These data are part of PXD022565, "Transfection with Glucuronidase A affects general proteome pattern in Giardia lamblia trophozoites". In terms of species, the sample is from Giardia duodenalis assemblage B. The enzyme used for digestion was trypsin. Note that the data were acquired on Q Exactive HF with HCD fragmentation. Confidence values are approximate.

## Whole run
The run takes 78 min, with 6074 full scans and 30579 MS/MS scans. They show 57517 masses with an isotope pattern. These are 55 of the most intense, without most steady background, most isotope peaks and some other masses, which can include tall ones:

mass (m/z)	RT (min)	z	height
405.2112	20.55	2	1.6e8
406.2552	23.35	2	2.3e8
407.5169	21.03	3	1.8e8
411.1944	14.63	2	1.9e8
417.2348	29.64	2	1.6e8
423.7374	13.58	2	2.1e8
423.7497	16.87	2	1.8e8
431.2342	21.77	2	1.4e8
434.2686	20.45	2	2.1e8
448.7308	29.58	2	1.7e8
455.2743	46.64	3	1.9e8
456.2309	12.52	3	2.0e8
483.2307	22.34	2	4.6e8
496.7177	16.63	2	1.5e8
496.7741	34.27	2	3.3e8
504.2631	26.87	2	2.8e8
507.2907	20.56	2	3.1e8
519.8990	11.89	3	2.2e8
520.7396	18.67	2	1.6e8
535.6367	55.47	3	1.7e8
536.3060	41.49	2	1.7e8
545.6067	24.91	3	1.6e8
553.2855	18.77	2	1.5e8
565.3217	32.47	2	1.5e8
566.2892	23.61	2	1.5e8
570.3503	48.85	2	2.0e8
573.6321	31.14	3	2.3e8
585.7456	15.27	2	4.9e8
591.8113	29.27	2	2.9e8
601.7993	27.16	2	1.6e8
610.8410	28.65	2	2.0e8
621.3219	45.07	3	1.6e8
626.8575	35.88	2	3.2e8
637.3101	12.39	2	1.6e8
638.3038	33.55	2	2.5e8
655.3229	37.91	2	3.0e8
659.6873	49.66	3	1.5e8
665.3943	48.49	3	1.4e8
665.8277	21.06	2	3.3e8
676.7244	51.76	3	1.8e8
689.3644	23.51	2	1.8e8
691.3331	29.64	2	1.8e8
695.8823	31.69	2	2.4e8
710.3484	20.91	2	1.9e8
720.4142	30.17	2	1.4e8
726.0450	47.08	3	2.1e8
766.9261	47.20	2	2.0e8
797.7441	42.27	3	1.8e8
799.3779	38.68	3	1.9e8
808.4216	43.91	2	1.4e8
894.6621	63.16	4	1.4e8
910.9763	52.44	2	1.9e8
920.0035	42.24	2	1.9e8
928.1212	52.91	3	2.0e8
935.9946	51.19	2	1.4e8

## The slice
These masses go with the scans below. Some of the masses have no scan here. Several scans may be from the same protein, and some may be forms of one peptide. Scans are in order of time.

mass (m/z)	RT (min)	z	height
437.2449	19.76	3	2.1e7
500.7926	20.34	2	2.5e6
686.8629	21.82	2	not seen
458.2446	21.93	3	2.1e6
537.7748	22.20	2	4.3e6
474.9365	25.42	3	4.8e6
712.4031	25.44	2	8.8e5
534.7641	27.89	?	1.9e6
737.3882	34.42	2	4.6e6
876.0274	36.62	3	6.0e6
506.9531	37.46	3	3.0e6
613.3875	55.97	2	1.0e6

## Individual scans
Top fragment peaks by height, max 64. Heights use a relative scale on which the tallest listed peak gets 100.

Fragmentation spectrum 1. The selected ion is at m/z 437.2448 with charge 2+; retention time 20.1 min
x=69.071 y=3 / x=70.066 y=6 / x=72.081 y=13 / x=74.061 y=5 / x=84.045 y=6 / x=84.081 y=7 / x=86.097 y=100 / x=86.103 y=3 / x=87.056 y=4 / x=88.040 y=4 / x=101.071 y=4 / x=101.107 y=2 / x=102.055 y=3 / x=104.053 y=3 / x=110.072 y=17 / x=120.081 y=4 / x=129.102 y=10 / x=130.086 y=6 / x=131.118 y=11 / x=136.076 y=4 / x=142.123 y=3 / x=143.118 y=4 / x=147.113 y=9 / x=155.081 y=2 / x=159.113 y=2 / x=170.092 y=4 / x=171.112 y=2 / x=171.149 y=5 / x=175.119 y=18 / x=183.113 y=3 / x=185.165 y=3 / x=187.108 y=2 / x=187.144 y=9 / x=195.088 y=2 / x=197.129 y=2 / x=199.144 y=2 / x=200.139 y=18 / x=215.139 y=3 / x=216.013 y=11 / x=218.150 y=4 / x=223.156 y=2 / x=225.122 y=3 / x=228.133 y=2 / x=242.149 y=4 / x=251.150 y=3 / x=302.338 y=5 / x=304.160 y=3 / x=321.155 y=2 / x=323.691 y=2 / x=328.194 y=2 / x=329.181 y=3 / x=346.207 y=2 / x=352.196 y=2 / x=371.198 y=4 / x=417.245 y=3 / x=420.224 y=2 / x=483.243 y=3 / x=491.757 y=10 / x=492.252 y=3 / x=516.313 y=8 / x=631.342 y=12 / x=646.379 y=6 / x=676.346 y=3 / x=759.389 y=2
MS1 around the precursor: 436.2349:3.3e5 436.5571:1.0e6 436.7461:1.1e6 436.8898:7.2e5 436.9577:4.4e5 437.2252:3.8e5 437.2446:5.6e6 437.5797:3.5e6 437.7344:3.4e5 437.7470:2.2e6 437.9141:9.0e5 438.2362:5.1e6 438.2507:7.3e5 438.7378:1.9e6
Suggested sequence: LQDVIER selected as M+1 [98%]
Protein: Chromosome segregation protein SMC/ coiled-coil protein (QR46_4675, A0A132NNJ6)
What each peak is: 72.08 -> immonium V | 84.05 -> immonium E-H2O | 86.10 -> immonium L/I | 88.04 -> immonium D | 101.07 -> immonium Q | 102.06 -> immonium E | 175.12 -> y(1) | 225.12 -> b(2)-NH3 | 242.15 -> b(2) | 304.16 -> y(2) | 329.18 -> a(3) | 371.20 -> y(6)-H2O^2+ | 417.25 -> y(3) | 516.31 -> y(4) | 631.34 -> y(5) | 759.39 -> y(6)

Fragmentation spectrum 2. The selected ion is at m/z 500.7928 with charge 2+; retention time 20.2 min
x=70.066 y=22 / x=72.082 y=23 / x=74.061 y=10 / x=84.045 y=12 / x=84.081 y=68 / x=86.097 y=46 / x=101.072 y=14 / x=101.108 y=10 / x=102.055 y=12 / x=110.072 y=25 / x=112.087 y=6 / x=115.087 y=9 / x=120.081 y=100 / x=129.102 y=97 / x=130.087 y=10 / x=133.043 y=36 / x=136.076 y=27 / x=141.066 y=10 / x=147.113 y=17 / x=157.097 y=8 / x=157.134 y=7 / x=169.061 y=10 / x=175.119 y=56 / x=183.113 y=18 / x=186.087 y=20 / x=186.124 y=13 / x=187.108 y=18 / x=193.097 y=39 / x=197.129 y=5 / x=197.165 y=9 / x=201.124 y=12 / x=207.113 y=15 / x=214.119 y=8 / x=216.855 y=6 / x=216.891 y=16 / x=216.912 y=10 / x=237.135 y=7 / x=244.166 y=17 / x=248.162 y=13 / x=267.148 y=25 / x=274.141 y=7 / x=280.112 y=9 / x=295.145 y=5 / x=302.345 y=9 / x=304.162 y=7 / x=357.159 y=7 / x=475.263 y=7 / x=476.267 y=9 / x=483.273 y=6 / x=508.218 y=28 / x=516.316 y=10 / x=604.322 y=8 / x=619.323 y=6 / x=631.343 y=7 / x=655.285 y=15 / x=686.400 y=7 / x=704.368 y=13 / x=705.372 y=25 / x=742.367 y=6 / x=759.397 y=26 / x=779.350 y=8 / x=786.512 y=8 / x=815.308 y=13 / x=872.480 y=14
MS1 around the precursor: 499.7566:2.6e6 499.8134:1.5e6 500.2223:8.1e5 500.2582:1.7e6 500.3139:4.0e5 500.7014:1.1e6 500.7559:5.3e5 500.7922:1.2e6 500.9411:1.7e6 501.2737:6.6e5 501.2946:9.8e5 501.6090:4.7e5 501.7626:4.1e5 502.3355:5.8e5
Suggested sequence: KLQDVIER [99%]
Protein: Chromosome segregation protein SMC/ coiled-coil protein (QR46_4675, A0A132NNJ6)
What each peak is: 72.08 -> immonium V | 84.05 -> immonium E-H2O | 84.08 -> immonium K-NH3 | 86.10 -> immonium L/I | 101.07 -> immonium Q | 101.11 -> a(1) | 102.06 -> immonium E | 112.09 -> immonium R-NH3 | 175.12 -> y(1) | 304.16 -> y(2) | 516.32 -> y(4) | 631.34 -> y(5) | 742.37 -> y(6)-NH3 | 759.40 -> y(6) | 872.48 -> y(7)

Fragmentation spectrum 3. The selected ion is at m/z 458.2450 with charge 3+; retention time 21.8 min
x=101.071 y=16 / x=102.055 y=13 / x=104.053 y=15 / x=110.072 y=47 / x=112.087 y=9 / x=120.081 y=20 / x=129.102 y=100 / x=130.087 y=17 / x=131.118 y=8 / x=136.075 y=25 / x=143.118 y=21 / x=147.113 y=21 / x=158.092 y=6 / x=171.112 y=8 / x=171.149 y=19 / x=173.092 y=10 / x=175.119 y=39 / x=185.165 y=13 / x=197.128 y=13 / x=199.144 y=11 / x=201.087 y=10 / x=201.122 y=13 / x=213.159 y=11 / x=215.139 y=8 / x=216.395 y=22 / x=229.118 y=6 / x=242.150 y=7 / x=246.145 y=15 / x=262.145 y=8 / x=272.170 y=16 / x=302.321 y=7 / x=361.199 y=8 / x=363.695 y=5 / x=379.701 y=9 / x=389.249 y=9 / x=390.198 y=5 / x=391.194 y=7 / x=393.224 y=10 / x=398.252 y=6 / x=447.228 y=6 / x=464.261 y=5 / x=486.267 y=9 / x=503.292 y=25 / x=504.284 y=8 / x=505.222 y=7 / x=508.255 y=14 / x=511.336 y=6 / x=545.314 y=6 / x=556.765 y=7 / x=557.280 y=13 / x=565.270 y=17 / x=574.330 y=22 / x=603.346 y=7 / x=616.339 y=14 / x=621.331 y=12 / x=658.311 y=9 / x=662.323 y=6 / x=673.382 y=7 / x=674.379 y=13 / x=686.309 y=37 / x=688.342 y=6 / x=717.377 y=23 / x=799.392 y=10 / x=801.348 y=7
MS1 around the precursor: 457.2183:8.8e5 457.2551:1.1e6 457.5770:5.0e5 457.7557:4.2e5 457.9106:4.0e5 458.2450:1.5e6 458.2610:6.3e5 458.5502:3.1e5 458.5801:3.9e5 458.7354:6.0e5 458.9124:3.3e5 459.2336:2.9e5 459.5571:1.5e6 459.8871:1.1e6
Suggested sequence: AAREEELANTIR [90%]
Protein: Chromosome segregation protein SMC/ coiled-coil protein (QR46_4675, A0A132NNJ6)
What each peak is: 102.06 -> immonium E | 112.09 -> immonium R-NH3 | 158.09 -> y(1)-NH3 | 175.12 -> y(1) | 389.25 -> y(3) | 391.19 -> b(7)-H2O^2+ | 486.27 -> y(4)-NH3 | 503.29 -> y(4) | 574.33 -> y(5) | 658.31 -> a(6) | 686.31 -> b(6) | 799.39 -> b(7)

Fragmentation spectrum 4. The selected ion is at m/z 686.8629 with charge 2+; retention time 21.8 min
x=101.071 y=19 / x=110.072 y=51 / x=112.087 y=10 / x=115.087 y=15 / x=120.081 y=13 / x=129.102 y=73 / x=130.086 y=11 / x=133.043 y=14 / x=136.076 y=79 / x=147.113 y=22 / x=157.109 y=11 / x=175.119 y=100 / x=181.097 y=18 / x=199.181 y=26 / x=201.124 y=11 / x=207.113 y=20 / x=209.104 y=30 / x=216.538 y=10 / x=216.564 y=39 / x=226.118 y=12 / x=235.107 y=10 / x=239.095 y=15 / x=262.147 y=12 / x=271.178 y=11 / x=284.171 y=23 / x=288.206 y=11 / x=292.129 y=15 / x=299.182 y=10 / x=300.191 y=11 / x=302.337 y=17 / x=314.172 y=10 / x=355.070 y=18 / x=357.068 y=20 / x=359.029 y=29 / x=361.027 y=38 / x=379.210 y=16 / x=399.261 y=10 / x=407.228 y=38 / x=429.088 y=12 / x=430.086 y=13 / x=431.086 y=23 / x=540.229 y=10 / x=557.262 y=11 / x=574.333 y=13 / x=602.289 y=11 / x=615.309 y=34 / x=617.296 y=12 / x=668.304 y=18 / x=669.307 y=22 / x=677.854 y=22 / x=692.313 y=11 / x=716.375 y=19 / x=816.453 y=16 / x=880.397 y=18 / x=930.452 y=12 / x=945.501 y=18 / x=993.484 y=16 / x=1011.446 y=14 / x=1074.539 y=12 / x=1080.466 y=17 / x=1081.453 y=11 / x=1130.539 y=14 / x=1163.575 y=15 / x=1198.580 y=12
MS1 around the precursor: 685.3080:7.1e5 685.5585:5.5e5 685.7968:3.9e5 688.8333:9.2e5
Suggested sequence: AAREEELANTIR [99%]
Protein: Chromosome segregation protein SMC/ coiled-coil protein (QR46_4675, A0A132NNJ6)
What each peak is: 112.09 -> immonium R-NH3 | 115.09 -> a(2) | 157.11 -> y(1)-H2O | 175.12 -> y(1) | 271.18 -> y(2)-NH3 | 288.21 -> y(2) | 299.18 -> b(3) | 557.26 -> b(5) | 574.33 -> y(5) | 668.30 -> b(6)-H2O | 677.85 -> prec-H2O^2+ | 816.45 -> y(7) | 945.50 -> y(8) | 1074.54 -> y(9)

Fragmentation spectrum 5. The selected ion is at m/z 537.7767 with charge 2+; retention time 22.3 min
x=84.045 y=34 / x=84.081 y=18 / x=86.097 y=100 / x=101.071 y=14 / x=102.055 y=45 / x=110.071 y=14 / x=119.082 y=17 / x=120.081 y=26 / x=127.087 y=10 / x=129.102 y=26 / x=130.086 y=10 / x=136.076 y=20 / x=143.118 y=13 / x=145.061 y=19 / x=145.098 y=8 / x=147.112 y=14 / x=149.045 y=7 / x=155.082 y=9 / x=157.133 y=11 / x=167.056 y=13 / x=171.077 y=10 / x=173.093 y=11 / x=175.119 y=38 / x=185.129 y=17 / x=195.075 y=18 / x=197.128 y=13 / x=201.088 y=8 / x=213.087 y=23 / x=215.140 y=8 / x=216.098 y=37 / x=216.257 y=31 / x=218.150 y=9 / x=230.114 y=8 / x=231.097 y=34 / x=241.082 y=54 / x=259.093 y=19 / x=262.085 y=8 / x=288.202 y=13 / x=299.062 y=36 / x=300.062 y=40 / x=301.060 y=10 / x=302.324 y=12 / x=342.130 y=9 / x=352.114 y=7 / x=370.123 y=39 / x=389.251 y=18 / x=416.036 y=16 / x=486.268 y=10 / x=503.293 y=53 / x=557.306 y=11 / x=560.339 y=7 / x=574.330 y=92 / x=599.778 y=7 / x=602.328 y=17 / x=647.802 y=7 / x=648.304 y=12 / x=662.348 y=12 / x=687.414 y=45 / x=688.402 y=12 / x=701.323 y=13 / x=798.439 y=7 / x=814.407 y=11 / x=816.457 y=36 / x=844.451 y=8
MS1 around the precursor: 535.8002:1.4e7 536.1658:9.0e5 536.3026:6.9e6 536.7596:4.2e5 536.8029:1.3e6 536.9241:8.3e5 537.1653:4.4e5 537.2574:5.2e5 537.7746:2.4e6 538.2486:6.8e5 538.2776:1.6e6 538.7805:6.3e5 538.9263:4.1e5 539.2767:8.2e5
Relative to scan 4, this peptide measures about 298.17 Da lighter. Recurring here: that scan's y(1), y(2), y(5) and y(7). Shifted by that mass: that scan's b(5) to 259.09 (b(2) here).
Suggested sequence: EEELANTIR [99%]
Protein: Chromosome segregation protein SMC/ coiled-coil protein (QR46_4675, A0A132NNJ6)
What each peak is: 84.05 -> immonium E-H2O | 86.10 -> immonium L/I | 102.06 -> a(1) | 157.13 -> int. LA-CO | 175.12 -> y(1) | 185.13 -> int. LA | 197.13 -> int. TI-H2O | 215.14 -> int. TI | 216.10 -> int. NT | 231.10 -> a(2) | 241.08 -> b(2)-H2O | 259.09 -> b(2) | 288.20 -> y(2) | 370.12 -> b(3)-H2O | 389.25 -> y(3) | 486.27 -> y(4)-NH3 | 503.29 -> y(4) | 557.31 -> y(5)-NH3 | 574.33 -> y(5) | 687.41 -> y(6) | 798.44 -> y(7)-H2O | 816.46 -> y(7)

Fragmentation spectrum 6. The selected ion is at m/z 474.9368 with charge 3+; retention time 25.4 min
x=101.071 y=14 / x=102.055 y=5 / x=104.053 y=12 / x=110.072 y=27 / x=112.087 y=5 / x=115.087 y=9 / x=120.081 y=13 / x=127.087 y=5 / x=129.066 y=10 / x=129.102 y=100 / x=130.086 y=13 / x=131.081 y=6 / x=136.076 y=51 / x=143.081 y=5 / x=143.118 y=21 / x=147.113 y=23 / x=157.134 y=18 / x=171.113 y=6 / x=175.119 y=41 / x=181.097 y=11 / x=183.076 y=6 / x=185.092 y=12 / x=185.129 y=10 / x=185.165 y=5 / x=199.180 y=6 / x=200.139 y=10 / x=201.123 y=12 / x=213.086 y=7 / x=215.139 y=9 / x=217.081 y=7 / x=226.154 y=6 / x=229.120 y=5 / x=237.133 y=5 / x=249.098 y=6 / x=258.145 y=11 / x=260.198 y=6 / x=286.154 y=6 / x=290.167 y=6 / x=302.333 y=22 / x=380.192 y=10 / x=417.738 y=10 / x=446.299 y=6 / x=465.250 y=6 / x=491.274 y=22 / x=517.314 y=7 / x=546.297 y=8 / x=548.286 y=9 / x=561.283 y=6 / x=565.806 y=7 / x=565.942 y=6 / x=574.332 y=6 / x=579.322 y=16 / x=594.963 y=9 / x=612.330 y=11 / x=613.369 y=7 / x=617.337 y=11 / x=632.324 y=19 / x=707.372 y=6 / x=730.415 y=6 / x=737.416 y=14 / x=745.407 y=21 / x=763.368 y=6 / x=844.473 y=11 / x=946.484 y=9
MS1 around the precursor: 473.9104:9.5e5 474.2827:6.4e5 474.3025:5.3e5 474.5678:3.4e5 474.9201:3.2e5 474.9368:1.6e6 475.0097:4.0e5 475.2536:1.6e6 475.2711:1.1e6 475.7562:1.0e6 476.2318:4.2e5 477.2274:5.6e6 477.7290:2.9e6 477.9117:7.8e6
Suggested sequence: AKIEHVLDLQEK [99%]
Protein: Chromosome segregation protein SMC/ coiled-coil protein (QR46_4675, A0A132NNJ6)
What each peak is: 101.07 -> immonium Q | 102.06 -> immonium E | 110.07 -> immonium H | 129.10 -> y(1)-H2O | 130.09 -> y(1)-NH3 | 147.11 -> y(1) | 200.14 -> b(2) | 258.15 -> y(2)-H2O | 290.17 -> b(5)^2+ | 380.19 -> int. IEH | 491.27 -> y(8)^2+ | 565.81 -> b(10)-NH3^2+ | 574.33 -> b(10)^2+ | 579.32 -> b(5) | 612.33 -> y(10)^2+ | 632.32 -> y(5) | 745.41 -> y(6) | 844.47 -> y(7)

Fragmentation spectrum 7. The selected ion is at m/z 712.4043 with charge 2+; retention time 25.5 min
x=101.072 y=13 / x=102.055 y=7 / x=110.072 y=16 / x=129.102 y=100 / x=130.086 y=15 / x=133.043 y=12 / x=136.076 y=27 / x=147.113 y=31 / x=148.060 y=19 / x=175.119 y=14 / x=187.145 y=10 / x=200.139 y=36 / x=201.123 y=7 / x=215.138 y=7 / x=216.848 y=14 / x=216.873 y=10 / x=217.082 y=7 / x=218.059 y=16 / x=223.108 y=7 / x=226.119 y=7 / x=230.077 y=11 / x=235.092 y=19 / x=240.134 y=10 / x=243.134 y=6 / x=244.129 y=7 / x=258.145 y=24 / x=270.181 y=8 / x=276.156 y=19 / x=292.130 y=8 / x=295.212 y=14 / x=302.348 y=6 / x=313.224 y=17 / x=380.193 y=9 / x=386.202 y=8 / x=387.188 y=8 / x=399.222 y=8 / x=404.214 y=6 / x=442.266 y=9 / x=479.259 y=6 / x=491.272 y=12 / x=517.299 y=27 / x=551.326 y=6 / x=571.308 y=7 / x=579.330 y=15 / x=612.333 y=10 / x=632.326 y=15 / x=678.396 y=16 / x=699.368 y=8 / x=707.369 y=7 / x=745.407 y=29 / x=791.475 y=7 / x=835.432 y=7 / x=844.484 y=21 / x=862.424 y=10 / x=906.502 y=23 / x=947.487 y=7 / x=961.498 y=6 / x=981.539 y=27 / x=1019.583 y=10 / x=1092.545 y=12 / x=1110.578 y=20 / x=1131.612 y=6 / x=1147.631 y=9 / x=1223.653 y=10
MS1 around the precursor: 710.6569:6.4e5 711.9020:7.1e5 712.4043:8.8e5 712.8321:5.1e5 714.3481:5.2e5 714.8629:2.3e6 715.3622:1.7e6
Suggested sequence: AKIEHVLDLQEK selected as M+1 [99%]
Protein: Chromosome segregation protein SMC/ coiled-coil protein (QR46_4675, A0A132NNJ6)
What each peak is: 101.07 -> immonium Q | 102.06 -> immonium E | 110.07 -> immonium H | 129.10 -> y(1)-H2O | 130.09 -> y(1)-NH3 | 147.11 -> y(1) | 200.14 -> b(2) | 215.14 -> int. IE-CO | 243.13 -> int. IE | 258.15 -> y(2)-H2O | 276.16 -> y(2) | 295.21 -> b(3)-H2O | 313.22 -> b(3) | 380.19 -> int. IEH | 386.20 -> y(3)-H2O | 387.19 -> y(3)-NH3 | 404.21 -> y(3) | 442.27 -> b(4) | 479.26 -> int. IEHV | 491.27 -> y(8)^2+ | 517.30 -> y(4) | 551.33 -> a(5) | 579.33 -> b(5) | 612.33 -> y(10)^2+ | 632.33 -> y(5) | 678.40 -> b(6) | 745.41 -> y(6) | 791.48 -> b(7) | 844.48 -> y(7) | 906.50 -> b(8) | 981.54 -> y(8) | 1019.58 -> b(9) | 1110.58 -> y(9) | 1147.63 -> b(10) | 1223.65 -> y(10)

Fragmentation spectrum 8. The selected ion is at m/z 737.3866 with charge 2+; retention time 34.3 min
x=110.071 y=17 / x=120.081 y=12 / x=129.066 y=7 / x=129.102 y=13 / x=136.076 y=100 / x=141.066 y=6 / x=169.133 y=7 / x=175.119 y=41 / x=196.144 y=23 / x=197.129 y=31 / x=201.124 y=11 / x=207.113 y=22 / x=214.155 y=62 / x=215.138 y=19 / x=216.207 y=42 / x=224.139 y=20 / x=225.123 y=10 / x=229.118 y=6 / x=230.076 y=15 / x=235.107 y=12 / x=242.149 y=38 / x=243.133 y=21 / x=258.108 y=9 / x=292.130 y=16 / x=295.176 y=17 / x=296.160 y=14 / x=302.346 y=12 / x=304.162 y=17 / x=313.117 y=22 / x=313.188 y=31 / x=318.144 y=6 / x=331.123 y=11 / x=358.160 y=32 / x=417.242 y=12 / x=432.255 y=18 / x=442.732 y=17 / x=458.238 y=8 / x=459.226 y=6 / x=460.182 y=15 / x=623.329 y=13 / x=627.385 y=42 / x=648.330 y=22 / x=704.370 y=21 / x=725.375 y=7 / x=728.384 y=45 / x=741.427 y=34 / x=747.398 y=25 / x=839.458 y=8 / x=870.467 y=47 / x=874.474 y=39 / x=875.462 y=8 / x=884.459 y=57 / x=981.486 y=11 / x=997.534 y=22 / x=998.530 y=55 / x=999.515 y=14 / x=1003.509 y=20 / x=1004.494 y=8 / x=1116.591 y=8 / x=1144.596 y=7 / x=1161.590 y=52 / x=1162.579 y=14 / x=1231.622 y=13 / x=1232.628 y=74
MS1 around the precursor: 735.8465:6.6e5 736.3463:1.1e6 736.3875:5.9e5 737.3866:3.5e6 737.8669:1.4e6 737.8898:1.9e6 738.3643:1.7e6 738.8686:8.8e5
Suggested sequence: QLAYQENPILER [99%]
Protein: Chromosome segregation protein SMC/ coiled-coil protein (QR46_4675, A0A132NNJ6)
What each peak is: 136.08 -> immonium Y | 175.12 -> y(1) | 207.11 -> int. AY-CO | 214.16 -> a(2) | 215.14 -> int. LE-CO | 224.14 -> b(2)-H2O | 225.12 -> b(2)-NH3 | 235.11 -> int. AY | 242.15 -> b(2) | 243.13 -> int. LE | 258.11 -> int. QE | 292.13 -> int. YQ | 295.18 -> b(3)-H2O | 296.16 -> b(3)-NH3 | 304.16 -> y(2) | 313.19 -> b(3) | 417.24 -> y(3) | 458.24 -> b(4)-H2O | 459.23 -> b(4)-NH3 | 627.39 -> y(5) | 728.38 -> prec-H2O^2+ | 741.43 -> y(6) | 870.47 -> y(7) | 998.53 -> y(8) | 1161.59 -> y(9) | 1232.63 -> y(10)
Likely interfering peptide: NDTFIHVTDLSGR, 2+, precursor 737.87. Ions: 230.08 -> b(2) | 331.12 -> b(3) | 432.26 -> y(4) | 648.33 -> y(6) | 747.40 -> y(7) | 884.46 -> y(8)

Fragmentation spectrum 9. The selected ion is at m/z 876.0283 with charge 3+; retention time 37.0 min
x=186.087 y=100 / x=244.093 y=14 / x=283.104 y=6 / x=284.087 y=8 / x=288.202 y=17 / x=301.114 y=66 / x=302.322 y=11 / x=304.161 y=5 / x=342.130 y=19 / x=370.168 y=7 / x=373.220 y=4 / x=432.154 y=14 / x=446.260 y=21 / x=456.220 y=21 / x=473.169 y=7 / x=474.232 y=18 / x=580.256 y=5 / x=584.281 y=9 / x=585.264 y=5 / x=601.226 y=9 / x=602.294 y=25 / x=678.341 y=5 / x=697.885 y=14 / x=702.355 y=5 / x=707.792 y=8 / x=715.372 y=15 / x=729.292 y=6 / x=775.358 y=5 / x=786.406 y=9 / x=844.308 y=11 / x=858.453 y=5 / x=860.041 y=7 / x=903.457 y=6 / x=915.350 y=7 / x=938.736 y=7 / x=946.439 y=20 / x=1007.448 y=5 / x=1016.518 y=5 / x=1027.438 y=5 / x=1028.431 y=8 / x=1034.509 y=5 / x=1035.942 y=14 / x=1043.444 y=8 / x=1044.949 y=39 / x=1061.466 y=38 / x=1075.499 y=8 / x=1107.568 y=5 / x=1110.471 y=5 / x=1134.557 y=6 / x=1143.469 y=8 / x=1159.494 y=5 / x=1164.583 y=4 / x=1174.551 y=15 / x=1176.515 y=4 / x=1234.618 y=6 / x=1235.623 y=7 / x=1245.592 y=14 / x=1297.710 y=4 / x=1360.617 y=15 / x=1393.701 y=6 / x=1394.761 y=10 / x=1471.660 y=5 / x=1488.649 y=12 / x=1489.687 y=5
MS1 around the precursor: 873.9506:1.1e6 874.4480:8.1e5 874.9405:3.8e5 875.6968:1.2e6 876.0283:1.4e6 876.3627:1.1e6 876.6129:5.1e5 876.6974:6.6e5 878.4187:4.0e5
Suggested sequence: not identified

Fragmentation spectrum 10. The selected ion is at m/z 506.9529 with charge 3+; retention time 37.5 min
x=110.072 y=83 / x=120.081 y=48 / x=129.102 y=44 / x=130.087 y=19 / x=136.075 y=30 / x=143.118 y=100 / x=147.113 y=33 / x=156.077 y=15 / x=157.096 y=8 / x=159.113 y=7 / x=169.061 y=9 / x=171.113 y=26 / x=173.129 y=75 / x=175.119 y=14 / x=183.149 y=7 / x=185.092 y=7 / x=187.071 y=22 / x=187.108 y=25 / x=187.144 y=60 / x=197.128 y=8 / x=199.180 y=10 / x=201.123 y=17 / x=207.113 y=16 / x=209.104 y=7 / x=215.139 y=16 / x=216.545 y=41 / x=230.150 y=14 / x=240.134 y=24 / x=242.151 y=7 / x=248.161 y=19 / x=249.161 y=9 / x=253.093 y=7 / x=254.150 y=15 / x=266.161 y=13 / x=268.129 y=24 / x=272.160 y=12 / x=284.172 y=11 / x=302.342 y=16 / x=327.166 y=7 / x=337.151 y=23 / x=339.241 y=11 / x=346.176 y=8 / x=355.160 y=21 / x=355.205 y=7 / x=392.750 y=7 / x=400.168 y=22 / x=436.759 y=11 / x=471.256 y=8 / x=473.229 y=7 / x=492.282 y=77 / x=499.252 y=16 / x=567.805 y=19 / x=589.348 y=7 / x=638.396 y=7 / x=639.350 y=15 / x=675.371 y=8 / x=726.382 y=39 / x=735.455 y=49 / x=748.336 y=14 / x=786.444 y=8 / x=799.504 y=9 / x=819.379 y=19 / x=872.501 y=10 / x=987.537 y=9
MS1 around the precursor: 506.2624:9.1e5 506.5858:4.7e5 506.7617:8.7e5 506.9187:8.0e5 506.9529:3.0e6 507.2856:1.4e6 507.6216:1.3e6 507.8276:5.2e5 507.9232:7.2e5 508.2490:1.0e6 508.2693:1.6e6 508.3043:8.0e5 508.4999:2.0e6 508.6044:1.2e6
Suggested sequence: GLTIFDHPLIQHK [99%]
Protein: uracil phosphoribosyltransferase (QR46_3486, A0A132NR70)
What each peak is: 110.07 -> immonium H | 120.08 -> immonium F | 129.10 -> y(1)-H2O | 130.09 -> y(1)-NH3 | 143.12 -> a(2) | 147.11 -> y(1) | 171.11 -> b(2) | 254.15 -> b(3)-H2O | 266.16 -> y(2)-H2O | 272.16 -> b(3) | 284.17 -> y(2) | 436.76 -> y(7)^2+ | 567.81 -> y(9)^2+ | 589.35 -> int. PLIQH | 638.40 -> y(5) | 735.46 -> y(6) | 872.50 -> y(7) | 987.54 -> y(8)

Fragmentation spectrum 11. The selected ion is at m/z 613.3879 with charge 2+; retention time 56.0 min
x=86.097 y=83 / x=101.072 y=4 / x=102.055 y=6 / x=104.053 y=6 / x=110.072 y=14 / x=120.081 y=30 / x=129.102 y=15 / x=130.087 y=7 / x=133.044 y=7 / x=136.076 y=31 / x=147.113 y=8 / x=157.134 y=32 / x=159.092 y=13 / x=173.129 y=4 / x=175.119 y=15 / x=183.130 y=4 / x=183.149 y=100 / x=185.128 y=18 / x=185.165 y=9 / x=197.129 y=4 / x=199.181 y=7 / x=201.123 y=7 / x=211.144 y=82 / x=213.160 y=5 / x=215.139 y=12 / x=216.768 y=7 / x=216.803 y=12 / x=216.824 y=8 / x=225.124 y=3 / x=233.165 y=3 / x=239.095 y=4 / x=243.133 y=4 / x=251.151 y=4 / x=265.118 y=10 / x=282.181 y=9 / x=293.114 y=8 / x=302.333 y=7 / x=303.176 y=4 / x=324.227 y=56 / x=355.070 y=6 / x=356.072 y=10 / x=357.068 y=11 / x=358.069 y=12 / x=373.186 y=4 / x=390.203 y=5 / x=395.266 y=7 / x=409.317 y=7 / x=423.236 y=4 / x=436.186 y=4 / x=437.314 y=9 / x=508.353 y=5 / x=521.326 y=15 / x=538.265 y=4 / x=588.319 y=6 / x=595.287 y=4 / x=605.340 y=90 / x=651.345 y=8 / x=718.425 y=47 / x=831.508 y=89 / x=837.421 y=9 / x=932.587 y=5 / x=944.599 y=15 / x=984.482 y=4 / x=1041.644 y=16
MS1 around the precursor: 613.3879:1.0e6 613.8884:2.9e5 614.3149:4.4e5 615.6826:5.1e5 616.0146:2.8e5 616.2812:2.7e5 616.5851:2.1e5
Suggested sequence: ALPIILPSVFR [99%]
Protein: Tubulin binding cofactor C family protein (QR46_2004, A0A132NVD0)
What each peak is: 86.10 -> immonium L/I | 120.08 -> immonium F | 157.13 -> a(2) | 175.12 -> y(1) | 183.15 -> int. LP-CO | 185.13 -> b(2) | 211.14 -> int. LP | 282.18 -> b(3) | 303.18 -> y(5)^2+ | 324.23 -> int. LPI | 395.27 -> b(4) | 437.31 -> int. LPII | 508.35 -> b(5) | 521.33 -> y(9)^2+ | 588.32 -> y(5)-NH3 | 605.34 -> y(5) | 718.43 -> y(6) | 831.51 -> y(7) | 944.60 -> y(8) | 1041.64 -> y(9)

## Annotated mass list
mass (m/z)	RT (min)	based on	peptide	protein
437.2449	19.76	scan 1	LQDVIER selected as M+1	Chromosome segregation protein SMC/ coiled-coil protein (A0A132NNJ6)
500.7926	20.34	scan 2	KLQDVIER	Chromosome segregation protein SMC/ coiled-coil protein (A0A132NNJ6)
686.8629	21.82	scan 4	AAREEELANTIR	Chromosome segregation protein SMC/ coiled-coil protein (A0A132NNJ6)
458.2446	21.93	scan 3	AAREEELANTIR	Chromosome segregation protein SMC/ coiled-coil protein (A0A132NNJ6)
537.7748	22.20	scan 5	EEELANTIR	Chromosome segregation protein SMC/ coiled-coil protein (A0A132NNJ6)
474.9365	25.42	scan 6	AKIEHVLDLQEK	Chromosome segregation protein SMC/ coiled-coil protein (A0A132NNJ6)
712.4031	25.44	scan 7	AKIEHVLDLQEK selected as M+1	Chromosome segregation protein SMC/ coiled-coil protein (A0A132NNJ6)
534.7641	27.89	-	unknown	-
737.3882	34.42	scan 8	QLAYQENPILER	Chromosome segregation protein SMC/ coiled-coil protein (A0A132NNJ6)
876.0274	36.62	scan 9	unknown	-
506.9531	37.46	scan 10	GLTIFDHPLIQHK	uracil phosphoribosyltransferase (A0A132NR70)
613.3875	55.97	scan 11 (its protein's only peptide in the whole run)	ALPIILPSVFR	Tubulin binding cofactor C family protein (A0A132NVD0) (rests on one peptide)

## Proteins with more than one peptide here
- Scans 1, 2, 3, 4, 5, 6, 7 and 8: 6 peptides of Chromosome segregation protein SMC/ coiled-coil protein (QR46_4675, A0A132NNJ6). These scans cover residues 1010-1021, 1036-1043, 1070-1081 and 1131-1142 of its 1191 residues.